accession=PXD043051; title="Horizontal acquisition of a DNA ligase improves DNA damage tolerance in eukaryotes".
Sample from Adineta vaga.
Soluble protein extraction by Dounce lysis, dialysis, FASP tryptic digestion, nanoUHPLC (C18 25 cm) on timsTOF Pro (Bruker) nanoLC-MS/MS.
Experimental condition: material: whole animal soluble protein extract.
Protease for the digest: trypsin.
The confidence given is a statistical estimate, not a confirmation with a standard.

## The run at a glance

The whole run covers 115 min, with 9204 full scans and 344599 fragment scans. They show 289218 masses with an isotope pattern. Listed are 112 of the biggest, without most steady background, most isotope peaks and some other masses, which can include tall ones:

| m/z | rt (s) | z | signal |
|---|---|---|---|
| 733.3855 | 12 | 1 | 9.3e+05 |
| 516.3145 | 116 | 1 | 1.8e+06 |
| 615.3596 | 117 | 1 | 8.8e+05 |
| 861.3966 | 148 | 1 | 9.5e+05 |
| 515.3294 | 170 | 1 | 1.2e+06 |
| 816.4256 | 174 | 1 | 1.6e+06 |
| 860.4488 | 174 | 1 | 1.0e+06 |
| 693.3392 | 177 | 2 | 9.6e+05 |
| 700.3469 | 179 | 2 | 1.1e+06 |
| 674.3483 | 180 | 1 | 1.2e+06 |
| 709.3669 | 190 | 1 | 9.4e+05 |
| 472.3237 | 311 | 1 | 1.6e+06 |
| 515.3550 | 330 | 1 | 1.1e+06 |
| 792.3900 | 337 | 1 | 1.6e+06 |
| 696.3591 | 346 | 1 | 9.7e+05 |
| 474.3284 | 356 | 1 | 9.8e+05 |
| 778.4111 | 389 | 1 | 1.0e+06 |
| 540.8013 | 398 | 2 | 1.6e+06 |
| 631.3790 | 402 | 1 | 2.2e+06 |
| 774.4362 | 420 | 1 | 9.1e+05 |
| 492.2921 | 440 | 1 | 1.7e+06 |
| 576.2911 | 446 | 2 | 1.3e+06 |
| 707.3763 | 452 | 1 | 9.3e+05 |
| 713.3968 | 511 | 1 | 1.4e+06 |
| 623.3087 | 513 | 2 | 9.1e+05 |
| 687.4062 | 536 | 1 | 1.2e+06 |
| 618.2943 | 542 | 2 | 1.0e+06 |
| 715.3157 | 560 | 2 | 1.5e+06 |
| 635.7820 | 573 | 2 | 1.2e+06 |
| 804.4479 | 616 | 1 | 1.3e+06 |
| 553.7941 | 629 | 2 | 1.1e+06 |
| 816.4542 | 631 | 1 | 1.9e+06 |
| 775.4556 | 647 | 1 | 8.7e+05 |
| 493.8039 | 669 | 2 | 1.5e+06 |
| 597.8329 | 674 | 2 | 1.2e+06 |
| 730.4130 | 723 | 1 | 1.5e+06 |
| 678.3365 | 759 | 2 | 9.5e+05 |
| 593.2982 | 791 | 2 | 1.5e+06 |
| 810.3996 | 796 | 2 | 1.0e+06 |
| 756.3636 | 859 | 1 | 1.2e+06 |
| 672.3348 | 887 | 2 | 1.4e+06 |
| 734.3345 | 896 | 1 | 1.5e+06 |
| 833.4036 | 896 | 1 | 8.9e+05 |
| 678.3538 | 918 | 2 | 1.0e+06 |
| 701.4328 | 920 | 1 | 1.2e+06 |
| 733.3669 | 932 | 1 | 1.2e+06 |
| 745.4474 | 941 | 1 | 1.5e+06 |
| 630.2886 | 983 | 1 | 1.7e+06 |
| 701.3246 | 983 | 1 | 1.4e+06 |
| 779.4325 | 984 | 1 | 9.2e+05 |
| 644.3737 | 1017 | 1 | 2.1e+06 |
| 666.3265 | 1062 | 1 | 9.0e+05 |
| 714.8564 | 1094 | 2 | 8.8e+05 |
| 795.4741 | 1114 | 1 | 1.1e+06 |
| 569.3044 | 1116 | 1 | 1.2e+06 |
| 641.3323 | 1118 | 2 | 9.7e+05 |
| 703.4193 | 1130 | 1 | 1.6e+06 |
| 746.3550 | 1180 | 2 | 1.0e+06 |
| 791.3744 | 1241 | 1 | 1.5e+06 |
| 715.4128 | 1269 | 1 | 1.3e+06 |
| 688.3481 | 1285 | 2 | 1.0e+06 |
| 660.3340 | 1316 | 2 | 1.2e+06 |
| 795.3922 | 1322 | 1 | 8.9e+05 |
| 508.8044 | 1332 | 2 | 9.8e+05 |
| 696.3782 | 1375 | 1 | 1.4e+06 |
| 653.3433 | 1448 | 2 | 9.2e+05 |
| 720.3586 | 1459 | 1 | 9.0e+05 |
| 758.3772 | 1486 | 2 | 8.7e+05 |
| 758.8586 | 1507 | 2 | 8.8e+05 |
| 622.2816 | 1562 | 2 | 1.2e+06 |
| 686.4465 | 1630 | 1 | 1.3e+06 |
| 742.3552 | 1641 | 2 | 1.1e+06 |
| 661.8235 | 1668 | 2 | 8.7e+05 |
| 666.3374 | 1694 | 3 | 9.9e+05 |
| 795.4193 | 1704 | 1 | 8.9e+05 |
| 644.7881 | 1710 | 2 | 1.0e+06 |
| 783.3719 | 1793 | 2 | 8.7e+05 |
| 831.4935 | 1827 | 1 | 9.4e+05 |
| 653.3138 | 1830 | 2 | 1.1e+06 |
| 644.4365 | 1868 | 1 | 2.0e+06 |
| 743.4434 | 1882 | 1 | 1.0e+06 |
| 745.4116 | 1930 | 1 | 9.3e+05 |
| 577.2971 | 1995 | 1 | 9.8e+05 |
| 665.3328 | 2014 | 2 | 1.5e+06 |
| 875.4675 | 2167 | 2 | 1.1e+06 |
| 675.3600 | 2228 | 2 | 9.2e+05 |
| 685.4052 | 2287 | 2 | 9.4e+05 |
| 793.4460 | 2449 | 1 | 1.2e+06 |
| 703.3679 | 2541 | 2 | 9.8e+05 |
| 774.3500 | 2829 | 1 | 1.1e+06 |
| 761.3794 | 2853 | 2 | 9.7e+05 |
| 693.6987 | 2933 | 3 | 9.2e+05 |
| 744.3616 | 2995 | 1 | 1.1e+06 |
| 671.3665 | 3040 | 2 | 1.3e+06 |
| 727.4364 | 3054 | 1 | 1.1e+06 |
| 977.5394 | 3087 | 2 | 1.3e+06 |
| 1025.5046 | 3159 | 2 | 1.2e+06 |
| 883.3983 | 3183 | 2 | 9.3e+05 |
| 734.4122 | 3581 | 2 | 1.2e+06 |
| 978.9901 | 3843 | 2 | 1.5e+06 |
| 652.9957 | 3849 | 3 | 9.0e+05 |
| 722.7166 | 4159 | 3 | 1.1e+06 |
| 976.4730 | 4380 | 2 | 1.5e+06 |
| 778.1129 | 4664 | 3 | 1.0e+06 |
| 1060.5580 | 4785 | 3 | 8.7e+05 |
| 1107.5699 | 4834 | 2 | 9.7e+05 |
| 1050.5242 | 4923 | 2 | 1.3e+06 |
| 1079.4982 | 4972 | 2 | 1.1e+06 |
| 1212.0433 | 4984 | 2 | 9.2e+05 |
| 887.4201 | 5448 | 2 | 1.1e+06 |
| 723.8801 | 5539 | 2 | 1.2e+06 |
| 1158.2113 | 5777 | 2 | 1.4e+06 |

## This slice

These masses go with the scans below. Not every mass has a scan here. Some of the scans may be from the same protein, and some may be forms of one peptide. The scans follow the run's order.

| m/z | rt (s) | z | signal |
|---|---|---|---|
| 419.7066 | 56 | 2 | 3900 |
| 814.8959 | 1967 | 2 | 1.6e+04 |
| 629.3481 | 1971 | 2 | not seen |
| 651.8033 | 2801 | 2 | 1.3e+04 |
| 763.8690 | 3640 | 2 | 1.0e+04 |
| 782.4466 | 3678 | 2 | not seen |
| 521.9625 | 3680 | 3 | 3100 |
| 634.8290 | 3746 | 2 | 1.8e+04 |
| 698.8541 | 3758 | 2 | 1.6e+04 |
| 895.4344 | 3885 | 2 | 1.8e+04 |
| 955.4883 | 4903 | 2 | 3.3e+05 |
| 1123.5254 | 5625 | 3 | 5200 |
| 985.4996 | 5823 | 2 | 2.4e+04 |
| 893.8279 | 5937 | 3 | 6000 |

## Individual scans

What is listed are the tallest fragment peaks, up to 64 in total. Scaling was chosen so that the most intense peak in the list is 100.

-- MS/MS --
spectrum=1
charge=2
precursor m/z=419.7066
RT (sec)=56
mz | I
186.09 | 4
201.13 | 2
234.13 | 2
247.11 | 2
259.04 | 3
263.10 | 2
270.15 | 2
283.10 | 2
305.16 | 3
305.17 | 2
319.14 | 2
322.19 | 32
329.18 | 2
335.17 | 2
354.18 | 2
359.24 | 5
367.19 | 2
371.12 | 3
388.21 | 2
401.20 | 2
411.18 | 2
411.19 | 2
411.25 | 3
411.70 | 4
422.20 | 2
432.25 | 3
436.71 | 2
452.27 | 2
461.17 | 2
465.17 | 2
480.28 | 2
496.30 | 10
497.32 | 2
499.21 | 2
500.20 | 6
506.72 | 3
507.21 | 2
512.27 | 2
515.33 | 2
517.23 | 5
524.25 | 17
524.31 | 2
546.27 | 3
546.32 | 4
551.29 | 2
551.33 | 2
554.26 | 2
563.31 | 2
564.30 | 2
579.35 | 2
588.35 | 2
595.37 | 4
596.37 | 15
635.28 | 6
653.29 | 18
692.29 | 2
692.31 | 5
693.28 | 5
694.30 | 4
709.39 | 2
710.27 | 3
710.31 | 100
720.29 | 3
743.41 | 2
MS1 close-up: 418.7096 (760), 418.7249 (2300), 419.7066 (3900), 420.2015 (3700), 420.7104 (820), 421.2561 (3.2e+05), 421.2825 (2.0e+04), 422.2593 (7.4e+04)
Putative peptide: KGESDFR (likely, 75%)
Source protein: Rap-GAP domain-containing protein (JYZ213_LOCUS21671, A0A814PGQ2, Adineta steineri), if the peptide is right
Interpreted peaks: y2 (322.19), y4 (524.25), y5 (653.29), y6 (710.31), b5 (517.23), y2-NH3 (305.16), y5-H2O (635.28), y6-H2O (692.31), y6-NH3 (693.28), b5-H2O (499.21), b5-NH3 (500.20), prec-NH3 2+ (411.19), internal DF (263.10)

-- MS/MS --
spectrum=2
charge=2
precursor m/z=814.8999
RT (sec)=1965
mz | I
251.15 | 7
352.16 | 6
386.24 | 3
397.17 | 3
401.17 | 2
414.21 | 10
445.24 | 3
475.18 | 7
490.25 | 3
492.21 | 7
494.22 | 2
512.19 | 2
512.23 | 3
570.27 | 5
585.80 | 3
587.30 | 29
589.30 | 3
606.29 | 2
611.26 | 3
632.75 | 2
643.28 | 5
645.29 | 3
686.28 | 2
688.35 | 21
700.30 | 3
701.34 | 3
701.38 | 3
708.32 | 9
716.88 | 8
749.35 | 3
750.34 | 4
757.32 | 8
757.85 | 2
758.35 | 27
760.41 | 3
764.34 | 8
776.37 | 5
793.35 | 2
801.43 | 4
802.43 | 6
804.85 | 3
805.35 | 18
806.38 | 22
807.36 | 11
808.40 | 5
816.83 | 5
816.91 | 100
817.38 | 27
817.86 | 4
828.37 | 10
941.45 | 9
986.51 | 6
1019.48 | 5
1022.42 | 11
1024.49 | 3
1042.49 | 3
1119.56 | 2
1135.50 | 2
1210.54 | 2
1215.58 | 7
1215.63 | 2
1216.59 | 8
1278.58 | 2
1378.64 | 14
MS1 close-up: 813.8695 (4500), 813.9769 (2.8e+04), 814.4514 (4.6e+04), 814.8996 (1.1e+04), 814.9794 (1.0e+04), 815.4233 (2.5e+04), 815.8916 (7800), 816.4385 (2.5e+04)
Putative peptide: none found

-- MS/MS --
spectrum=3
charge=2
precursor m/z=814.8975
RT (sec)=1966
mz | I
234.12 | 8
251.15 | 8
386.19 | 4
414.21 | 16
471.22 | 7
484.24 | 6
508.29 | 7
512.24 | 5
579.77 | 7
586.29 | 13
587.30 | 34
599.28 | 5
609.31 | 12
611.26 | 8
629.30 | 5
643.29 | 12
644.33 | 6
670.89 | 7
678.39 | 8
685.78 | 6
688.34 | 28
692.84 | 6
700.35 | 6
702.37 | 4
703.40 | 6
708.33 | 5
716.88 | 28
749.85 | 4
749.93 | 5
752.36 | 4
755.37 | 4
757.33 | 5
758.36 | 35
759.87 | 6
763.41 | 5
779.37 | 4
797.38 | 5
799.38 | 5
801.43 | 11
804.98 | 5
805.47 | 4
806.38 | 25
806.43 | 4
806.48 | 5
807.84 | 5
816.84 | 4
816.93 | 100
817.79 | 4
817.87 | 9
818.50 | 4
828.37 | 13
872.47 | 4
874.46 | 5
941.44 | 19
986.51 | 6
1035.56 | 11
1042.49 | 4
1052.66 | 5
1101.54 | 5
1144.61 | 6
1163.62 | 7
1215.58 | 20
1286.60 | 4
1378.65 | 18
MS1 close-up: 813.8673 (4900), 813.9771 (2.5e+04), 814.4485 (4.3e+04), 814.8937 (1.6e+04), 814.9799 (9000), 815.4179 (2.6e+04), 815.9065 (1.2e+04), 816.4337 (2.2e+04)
Putative peptide: no confident match

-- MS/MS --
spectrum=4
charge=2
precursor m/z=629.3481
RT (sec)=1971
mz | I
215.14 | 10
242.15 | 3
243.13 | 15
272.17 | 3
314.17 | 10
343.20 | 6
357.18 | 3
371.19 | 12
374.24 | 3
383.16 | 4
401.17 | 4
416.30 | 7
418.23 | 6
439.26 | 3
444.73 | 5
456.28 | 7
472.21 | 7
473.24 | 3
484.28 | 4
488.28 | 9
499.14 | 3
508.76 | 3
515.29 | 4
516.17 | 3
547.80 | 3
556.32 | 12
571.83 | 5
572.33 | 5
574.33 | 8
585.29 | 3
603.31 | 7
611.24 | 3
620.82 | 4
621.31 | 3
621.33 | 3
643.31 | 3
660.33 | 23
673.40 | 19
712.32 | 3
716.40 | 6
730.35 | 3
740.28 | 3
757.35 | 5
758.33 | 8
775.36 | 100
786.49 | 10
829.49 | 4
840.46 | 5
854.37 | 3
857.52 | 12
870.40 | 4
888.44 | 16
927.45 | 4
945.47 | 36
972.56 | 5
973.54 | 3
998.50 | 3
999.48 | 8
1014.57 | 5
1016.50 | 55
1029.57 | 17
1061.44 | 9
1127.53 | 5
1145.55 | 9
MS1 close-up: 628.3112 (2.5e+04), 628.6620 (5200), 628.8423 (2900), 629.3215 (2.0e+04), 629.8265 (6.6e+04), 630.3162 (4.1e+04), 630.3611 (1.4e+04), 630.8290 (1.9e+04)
Putative peptide: DLGDAIVRPSSK (near certain, 99%)
Source protein: Rap-GAP domain-containing protein (JYZ213_LOCUS21671, A0A814PGQ2, Adineta steineri)
Interpreted peaks: y4 (418.23), y5 (574.33), y6 (673.40), y7 (786.49), y8 (857.52), y9 (972.56), y10 (1029.57), y10 2+ (515.29), y11 2+ (571.83), b4 (401.17), b5 (472.21), b6 (585.29), b8 (840.46), y5-H2O (556.32), b4-H2O (383.16), internal LGDA (357.18), y11 2+ M+1 (572.33)
Probably co-isolated: FPGQLNADLRK [z=2] - y3 (416.30), y6 (716.40), y7 (829.49), y9 (1014.57)

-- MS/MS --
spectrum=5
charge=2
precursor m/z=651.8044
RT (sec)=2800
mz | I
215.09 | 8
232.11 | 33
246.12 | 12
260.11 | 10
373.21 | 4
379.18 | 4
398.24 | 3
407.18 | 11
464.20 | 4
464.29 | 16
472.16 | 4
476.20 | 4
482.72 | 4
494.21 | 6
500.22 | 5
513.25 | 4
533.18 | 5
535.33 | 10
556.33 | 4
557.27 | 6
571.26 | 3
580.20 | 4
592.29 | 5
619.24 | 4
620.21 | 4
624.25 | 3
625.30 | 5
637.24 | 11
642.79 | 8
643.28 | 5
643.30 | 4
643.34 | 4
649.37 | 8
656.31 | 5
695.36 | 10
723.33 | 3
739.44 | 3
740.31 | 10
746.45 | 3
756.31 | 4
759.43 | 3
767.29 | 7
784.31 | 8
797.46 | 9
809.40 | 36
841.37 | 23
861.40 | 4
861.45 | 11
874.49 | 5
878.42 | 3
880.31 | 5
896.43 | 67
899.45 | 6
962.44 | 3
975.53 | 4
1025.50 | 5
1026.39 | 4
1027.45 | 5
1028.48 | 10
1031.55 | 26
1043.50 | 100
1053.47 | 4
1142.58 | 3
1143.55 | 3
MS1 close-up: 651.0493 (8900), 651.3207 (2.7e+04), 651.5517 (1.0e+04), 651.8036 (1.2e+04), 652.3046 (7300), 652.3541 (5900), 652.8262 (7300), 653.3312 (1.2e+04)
Putative peptide: C(+57.02)VFSNC(+57.02)AGFIK (near certain, 99%)
Source protein: Rap-GAP domain-containing protein (JYZ213_LOCUS21671, A0A814PGQ2, Adineta steineri)
Interpreted peaks: y4 (464.29), y5 (535.33), y6 (695.36), y7 (809.40), y8 (896.43), y9 (1043.50), y10 (1142.58), b2 (260.11), b3 (407.18), b4 (494.21), y8-H2O (878.42), y9-H2O (1025.50), y9-H2O 2+ (513.25), b4-H2O (476.20), b9-NH3 (1026.39), a2 (232.11), a3 (379.18), prec-H2O 2+ (642.79), prec-NH3 2+ (643.28)

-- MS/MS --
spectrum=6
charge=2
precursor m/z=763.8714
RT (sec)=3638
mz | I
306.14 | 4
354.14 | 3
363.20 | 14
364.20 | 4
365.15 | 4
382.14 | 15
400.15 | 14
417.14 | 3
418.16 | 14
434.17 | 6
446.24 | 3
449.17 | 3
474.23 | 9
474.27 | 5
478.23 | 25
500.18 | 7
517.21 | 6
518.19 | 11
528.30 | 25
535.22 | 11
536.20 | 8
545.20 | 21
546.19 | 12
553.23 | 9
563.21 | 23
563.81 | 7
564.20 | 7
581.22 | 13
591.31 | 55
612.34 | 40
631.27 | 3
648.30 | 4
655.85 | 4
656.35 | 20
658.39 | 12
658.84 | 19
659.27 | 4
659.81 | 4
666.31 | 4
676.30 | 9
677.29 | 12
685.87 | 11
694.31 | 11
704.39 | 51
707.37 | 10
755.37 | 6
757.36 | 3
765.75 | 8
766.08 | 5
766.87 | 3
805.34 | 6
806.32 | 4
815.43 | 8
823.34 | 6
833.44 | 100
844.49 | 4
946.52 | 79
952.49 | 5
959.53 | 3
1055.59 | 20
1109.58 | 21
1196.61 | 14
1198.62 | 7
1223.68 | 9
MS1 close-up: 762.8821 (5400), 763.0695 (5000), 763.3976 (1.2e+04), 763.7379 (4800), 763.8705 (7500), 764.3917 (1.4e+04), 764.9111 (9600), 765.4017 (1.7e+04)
Putative peptide: ESNSYIEILDSTR (near certain, 99%)
Source protein: Rap-GAP domain-containing protein (JYZ213_LOCUS21671, A0A814PGQ2, Adineta steineri)
Interpreted peaks: y3 (363.20), y4 (478.23), y5 (591.31), y6 (704.39), y7 (833.44), y8 (946.52), y9 (1109.58), y10 (1196.61), b4 (418.16), b5 (581.22), b6 (694.31), b7 (823.34), y7-H2O (815.43), b4-H2O (400.15), b5-H2O (563.21), b5-NH3 (564.20), b6-H2O (676.30), b6-NH3 (677.29), b7-H2O (805.34), b7-NH3 (806.32), a5 (553.23), a6 (666.31), prec-NH3 2+ (755.37), internal NSY (365.15)

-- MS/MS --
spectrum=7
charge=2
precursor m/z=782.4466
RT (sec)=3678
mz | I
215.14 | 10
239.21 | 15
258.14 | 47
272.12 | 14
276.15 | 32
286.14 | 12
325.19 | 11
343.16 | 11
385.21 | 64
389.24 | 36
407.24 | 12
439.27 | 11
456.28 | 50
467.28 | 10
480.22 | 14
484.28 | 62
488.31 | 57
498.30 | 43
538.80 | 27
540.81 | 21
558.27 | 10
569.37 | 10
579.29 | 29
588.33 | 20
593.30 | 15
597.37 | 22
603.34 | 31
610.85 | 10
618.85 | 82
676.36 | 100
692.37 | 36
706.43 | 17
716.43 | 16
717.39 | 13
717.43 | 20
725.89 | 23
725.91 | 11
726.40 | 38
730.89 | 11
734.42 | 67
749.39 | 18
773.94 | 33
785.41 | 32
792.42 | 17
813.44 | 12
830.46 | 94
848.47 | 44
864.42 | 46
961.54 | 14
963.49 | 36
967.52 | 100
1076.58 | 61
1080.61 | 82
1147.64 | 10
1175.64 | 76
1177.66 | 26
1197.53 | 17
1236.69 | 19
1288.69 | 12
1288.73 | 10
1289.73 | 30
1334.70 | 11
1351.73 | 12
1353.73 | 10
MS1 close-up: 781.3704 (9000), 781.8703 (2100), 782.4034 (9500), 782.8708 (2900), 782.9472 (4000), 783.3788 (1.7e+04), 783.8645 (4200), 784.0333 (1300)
Putative peptide: LVDGVLHNIDVIEK (near certain, 99%)
Source protein: Rap-GAP domain-containing protein (JYZ213_LOCUS21671, A0A814PGQ2, Adineta steineri)
Interpreted peaks: y2 (276.15), y3 (389.24), y4 (488.31), y5 (603.34), y6 (716.43), y7 (830.46), y8 (967.52), y9 (1080.61), y9 2+ (540.81), y11 (1236.69), y11 2+ (618.85), y12 (1351.73), y12 2+ (676.36), y13 2+ (725.89), b4 (385.21), b5 (484.28), b6 (597.37), b7 (734.42), b8 (848.47), b9 (961.54), b10 (1076.58), b10 2+ (538.80), b11 (1175.64), b11 2+ (588.33), b12 (1288.73), y2-H2O (258.14), y7-NH3 (813.44), y12-NH3 (1334.70), y13-NH3 2+ (717.39), a5 (456.28), a6 (569.37), a7 (706.43), a11 (1147.64), prec-NH3 2+ (773.94), internal VDG (272.12), internal NID (343.16), internal HNID (480.22)

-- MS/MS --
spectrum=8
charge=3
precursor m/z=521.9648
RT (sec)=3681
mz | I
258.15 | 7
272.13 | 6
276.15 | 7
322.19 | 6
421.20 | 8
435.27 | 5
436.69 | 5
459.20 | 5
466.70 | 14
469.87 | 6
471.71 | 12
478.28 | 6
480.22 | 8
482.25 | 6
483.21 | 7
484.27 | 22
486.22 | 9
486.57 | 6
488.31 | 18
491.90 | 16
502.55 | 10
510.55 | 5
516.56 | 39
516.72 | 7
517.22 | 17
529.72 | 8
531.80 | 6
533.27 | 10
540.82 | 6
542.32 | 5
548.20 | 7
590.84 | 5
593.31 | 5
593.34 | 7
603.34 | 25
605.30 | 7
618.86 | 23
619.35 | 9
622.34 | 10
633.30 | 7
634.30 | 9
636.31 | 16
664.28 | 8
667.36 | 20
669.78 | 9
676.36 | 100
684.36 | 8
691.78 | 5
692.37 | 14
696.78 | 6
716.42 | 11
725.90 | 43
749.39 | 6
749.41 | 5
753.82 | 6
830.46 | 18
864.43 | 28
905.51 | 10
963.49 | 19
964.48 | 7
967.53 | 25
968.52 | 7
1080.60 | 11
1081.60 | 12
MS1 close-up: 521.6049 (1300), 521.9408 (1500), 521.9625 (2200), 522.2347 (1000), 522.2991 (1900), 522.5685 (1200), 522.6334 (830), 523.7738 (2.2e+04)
The same neutral mass as scan 7, in a different charge state and at about the same time. Shared peaks include that scan's y5, y6, y7, y8, y9, y11 2+, y12 2+ and y13 2+.
Putative peptide: LVDGVLHNIDVIEK (near certain, 99%)
Source protein: Rap-GAP domain-containing protein (JYZ213_LOCUS21671, A0A814PGQ2, Adineta steineri)
Interpreted peaks: y2 (276.15), y4 (488.31), y5 (603.34), y6 (716.42), y7 (830.46), y8 (967.53), y8 2+ (484.27), y9 (1080.60), y11 2+ (618.86), y12 2+ (676.36), y13 2+ (725.90), y2-H2O (258.15), y9-H2O 2+ (531.80), y12-H2O 2+ (667.36), internal VDG (272.13), internal LHNI (478.28), internal HNID (480.22), y9 M+1 (1081.60)

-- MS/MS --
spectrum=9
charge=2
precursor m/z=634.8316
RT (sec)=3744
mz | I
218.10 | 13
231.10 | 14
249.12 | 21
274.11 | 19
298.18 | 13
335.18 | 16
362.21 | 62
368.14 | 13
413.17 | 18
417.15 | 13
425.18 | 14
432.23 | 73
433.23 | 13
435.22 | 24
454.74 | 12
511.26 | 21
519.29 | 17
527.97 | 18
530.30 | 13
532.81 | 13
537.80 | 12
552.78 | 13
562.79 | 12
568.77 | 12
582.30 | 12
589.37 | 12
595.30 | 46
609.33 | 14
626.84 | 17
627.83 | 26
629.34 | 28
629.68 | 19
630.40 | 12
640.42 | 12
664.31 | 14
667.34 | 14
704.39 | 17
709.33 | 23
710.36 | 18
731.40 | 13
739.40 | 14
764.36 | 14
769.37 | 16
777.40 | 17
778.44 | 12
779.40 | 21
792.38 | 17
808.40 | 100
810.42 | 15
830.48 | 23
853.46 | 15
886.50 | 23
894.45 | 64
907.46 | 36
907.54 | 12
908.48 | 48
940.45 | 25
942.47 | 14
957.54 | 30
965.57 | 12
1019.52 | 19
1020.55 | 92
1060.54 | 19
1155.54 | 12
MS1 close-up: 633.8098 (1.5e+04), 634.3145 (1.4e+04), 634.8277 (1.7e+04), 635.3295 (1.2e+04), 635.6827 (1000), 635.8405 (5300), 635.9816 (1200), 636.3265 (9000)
Putative peptide: TFLVVNYPMGK (very likely, 90%)
Source protein: Rap-GAP domain-containing protein (JYZ213_LOCUS21671, A0A814PGQ2, Adineta steineri)
Interpreted peaks: y3 (335.18), y4 (432.23), y5 (595.30), y6 (709.33), y7 (808.40), y8 (907.46), y9 (1020.55), b2 (249.12), b3 (362.21)

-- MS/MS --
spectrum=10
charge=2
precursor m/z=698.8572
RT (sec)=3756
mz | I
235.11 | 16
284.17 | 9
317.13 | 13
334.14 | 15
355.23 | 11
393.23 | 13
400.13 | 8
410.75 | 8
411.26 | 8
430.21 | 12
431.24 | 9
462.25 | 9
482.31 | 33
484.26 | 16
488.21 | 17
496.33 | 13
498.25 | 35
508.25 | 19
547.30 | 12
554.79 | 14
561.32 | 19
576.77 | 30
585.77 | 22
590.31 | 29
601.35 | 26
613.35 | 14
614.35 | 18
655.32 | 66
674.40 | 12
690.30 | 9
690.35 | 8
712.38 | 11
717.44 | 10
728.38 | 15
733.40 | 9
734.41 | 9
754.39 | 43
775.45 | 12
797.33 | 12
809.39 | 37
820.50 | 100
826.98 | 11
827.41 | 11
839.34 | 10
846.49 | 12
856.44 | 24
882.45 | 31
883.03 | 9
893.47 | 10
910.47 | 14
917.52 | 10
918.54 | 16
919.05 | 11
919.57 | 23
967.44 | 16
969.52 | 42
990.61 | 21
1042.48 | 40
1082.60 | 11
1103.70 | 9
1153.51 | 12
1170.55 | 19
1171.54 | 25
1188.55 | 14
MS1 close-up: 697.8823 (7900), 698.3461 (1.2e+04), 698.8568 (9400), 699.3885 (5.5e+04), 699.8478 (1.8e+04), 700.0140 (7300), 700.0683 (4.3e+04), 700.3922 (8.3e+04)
Putative peptide: LIQC(+57.02)QVFDFAR (near certain, 99%)
Source protein: Rap-GAP domain-containing protein (JYZ213_LOCUS21671, A0A814PGQ2, Adineta steineri)
Interpreted peaks: y3 (393.23), y4 (508.25), y5 (655.32), y6 (754.39), y7 (882.45), y8 (1042.48), y9 (1170.55), y9 2+ (585.77), b3 (355.23), y9-NH3 (1153.51), y9-H2O 2+ (576.77), prec-NH3 2+ (690.35), internal DFA (334.14)

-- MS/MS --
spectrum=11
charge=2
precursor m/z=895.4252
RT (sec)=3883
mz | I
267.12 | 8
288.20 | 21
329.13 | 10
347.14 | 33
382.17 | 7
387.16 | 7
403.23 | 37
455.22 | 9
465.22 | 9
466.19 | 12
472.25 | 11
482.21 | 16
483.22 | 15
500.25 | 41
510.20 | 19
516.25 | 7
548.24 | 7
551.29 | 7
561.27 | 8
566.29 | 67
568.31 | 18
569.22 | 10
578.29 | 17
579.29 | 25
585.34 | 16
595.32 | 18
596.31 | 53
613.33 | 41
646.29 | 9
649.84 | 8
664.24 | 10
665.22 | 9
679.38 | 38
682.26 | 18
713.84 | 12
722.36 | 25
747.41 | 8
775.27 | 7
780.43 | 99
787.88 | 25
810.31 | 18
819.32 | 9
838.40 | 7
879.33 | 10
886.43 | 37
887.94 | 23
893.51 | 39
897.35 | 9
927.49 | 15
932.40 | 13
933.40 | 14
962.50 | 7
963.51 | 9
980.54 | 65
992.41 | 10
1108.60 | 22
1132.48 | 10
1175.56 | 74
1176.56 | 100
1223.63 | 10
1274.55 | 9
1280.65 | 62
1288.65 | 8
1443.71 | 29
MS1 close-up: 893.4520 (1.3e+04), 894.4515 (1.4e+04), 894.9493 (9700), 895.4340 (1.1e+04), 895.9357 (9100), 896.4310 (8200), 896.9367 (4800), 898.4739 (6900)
Putative peptide: NTMYGDQSITLYDIR (near certain, 99%)
Source protein: Rap-GAP domain-containing protein (JYZ213_LOCUS21671, A0A814PGQ2, Adineta steineri)
Interpreted peaks: y2 (288.20), y3 (403.23), y4 (566.29), y5 (679.38), y6 (780.43), y7 (893.51), y8 (980.54), y9 (1108.60), y10 (1223.63), y11 (1280.65), y12 (1443.71), y12 2+ (722.36), y13 2+ (787.88), y14 2+ (838.40), b3 (347.14), b4 (510.20), b6 (682.26), b7 (810.31), b8 (897.35), y8-NH3 (963.51), y12-NH3 2+ (713.84), b3-H2O (329.13), b6-H2O (664.24), b6-NH3 (665.22), b8-H2O (879.33), b9-H2O (992.41), a4 (482.21), prec-H2O 2+ (886.43)

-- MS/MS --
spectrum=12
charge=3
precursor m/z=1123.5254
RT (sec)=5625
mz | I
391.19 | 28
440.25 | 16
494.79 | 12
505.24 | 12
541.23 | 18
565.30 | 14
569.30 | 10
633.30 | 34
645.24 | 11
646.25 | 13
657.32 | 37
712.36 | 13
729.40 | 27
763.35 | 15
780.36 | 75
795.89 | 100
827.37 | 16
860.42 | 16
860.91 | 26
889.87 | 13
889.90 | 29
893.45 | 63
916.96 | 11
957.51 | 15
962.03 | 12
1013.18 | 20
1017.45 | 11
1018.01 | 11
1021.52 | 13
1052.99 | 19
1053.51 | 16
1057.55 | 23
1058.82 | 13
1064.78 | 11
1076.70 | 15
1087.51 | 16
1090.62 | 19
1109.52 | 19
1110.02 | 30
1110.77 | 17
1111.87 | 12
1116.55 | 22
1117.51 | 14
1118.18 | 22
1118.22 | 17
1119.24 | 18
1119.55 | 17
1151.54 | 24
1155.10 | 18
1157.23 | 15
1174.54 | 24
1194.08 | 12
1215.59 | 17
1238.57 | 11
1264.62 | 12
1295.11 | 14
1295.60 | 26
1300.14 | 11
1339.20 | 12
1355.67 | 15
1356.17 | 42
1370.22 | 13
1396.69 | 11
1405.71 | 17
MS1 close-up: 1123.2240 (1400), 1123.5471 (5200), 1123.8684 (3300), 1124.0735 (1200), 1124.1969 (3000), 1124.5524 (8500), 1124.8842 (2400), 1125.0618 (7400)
Putative peptide: KMAVDALDIEESSEMEPSAALEEIFQNSER (very likely, 90%)
Source protein: Rap-GAP domain-containing protein (JYZ213_LOCUS21671, A0A814PGQ2, Adineta steineri)
Interpreted peaks: y3 (391.19), y4 (505.24), y5 (633.30), y6 (780.36), y7 (893.45), y9 (1151.54), y10 (1264.62), y14 2+ (795.89), y15 2+ (860.42), b7 (729.40), b9 (957.51), b11 (1215.59), b16 2+ (889.90), b19 2+ (1017.45), b20 2+ (1052.99), b21 2+ (1109.52), b23 2+ (1238.57), b24 2+ (1295.11), y6-NH3 (763.35), prec-H2O 3+ (1117.51), internal PSAAL (440.25), y15 2+ M+1 (860.91), b21 2+ M+1 (1110.02), b24 2+ M+1 (1295.60)

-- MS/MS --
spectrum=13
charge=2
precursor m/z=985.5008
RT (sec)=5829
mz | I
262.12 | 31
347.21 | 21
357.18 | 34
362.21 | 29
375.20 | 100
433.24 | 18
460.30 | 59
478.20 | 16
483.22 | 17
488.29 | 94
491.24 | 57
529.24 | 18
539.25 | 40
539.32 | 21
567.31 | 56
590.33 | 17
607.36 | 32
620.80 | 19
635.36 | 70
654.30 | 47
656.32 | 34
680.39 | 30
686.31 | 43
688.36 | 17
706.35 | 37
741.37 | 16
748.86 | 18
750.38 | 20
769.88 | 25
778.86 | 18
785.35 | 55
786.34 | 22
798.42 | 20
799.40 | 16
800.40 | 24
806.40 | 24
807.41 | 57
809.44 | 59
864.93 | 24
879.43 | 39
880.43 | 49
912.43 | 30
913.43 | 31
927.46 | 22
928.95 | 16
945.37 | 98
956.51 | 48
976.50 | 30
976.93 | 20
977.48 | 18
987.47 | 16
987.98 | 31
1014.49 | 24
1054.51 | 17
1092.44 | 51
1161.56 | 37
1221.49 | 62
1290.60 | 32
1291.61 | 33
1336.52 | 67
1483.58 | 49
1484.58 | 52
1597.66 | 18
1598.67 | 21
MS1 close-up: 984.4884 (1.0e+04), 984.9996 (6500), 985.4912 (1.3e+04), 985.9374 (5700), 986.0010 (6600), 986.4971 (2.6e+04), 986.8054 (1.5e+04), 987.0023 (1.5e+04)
Putative peptide: LQDPLLEFSQLFNYDK (near certain, 99%)
Source protein: Rap-GAP domain-containing protein (JYZ213_LOCUS21671, A0A814PGQ2, Adineta steineri)
Interpreted peaks: y4 (539.25), y5 (686.31), y6 (799.40), y7 (927.46), y8 (1014.49), y9 (1161.56), y10 (1290.60), y13 2+ (807.41), y14 2+ (864.93), y15 2+ (928.95), b3 (357.18), b5 (567.31), b6 (680.39), b7 (809.44), b8 (956.51), y12-NH3 2+ (750.38), y13-H2O 2+ (798.42), a5 (539.32), prec-H2O 2+ (976.50), internal LFN (375.20), y10 M+1 (1291.61)

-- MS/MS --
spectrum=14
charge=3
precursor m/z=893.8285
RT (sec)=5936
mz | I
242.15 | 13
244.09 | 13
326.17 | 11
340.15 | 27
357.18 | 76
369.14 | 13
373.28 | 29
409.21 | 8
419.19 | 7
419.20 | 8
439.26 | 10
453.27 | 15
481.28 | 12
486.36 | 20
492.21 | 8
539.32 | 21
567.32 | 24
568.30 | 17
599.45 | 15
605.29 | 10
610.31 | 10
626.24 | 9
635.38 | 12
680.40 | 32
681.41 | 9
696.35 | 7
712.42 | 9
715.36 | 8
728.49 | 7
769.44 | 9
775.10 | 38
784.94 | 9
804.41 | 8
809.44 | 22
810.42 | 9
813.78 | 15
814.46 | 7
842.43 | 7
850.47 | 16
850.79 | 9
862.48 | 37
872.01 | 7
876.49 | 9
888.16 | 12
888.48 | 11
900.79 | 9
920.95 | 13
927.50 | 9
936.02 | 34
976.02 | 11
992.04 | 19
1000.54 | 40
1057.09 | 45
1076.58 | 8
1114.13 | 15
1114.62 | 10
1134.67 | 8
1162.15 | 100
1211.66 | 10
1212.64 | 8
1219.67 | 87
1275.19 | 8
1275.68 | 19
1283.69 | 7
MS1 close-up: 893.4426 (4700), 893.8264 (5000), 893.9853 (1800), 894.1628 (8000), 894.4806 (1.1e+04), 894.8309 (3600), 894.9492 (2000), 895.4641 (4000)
Putative peptide: LQDPLLEFSQLFNYDKEILLIK (toss-up, 50%) / LQDPLLEFSQLFNYDKEILLLK (toss-up, 50%)
Source protein: Rap-GAP domain-containing protein (JYZ213_LOCUS21671, A0A814PGQ2, Adineta steineri)
Interpreted peaks for the leading candidate: y3 (373.28), y4 (486.36), y5 (599.45), y6 (728.49), y9 (1134.67), y14 2+ (862.48), y15 2+ (936.02), y16 2+ (1000.54), y17 2+ (1057.09), y19 2+ (1162.15), y19 3+ (775.10), y20 2+ (1219.67), y21 2+ (1283.69), b2 (242.15), b3 (357.18), b5 (567.32), b6 (680.40), b7 (809.44), y15-NH3 2+ (927.50), b3-NH3 (340.15), a5 (539.32), internal QD (244.09), internal DPL (326.17), internal PLLE (453.27), internal EFSQ (492.21)

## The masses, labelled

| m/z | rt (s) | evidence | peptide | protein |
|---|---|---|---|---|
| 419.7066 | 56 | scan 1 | KGESDFR (uncertain) | Rap-GAP domain-containing protein (A0A814PGQ2), if the peptide is right |
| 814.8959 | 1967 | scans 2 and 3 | not assigned | - |
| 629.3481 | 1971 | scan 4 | DLGDAIVRPSSK | Rap-GAP domain-containing protein (A0A814PGQ2) |
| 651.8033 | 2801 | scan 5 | C(+57.02)VFSNC(+57.02)AGFIK | Rap-GAP domain-containing protein (A0A814PGQ2) |
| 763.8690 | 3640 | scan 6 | ESNSYIEILDSTR | Rap-GAP domain-containing protein (A0A814PGQ2) |
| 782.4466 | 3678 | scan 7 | LVDGVLHNIDVIEK | Rap-GAP domain-containing protein (A0A814PGQ2) |
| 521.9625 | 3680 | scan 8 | LVDGVLHNIDVIEK | Rap-GAP domain-containing protein (A0A814PGQ2) |
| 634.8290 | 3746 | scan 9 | TFLVVNYPMGK | Rap-GAP domain-containing protein (A0A814PGQ2) |
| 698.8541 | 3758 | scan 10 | LIQC(+57.02)QVFDFAR | Rap-GAP domain-containing protein (A0A814PGQ2) |
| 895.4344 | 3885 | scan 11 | NTMYGDQSITLYDIR | Rap-GAP domain-containing protein (A0A814PGQ2) |
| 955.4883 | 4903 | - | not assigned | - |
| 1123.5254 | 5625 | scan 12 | KMAVDALDIEESSEMEPSAALEEIFQNSER | Rap-GAP domain-containing protein (A0A814PGQ2) |
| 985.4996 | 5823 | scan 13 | LQDPLLEFSQLFNYDK | Rap-GAP domain-containing protein (A0A814PGQ2) |
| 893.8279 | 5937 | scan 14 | LQDPLLEFSQLFNYDKEILLIK (I or L uncertain) | Rap-GAP domain-containing protein (A0A814PGQ2) |

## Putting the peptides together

- Scans 4, 5, 6, 7, 8, 9, 10, 11, 12, 13 and 14: 10 peptides of Rap-GAP domain-containing protein (JYZ213_LOCUS21671, A0A814PGQ2, Adineta steineri). These scans cover residues 2273-2294, 2368-2389, 2397-2409, 2420-2449, 2464-2478, 2517-2527, 2708-2719 and 2730-2743 of its 3070 residues. Scan 1 may belong here too.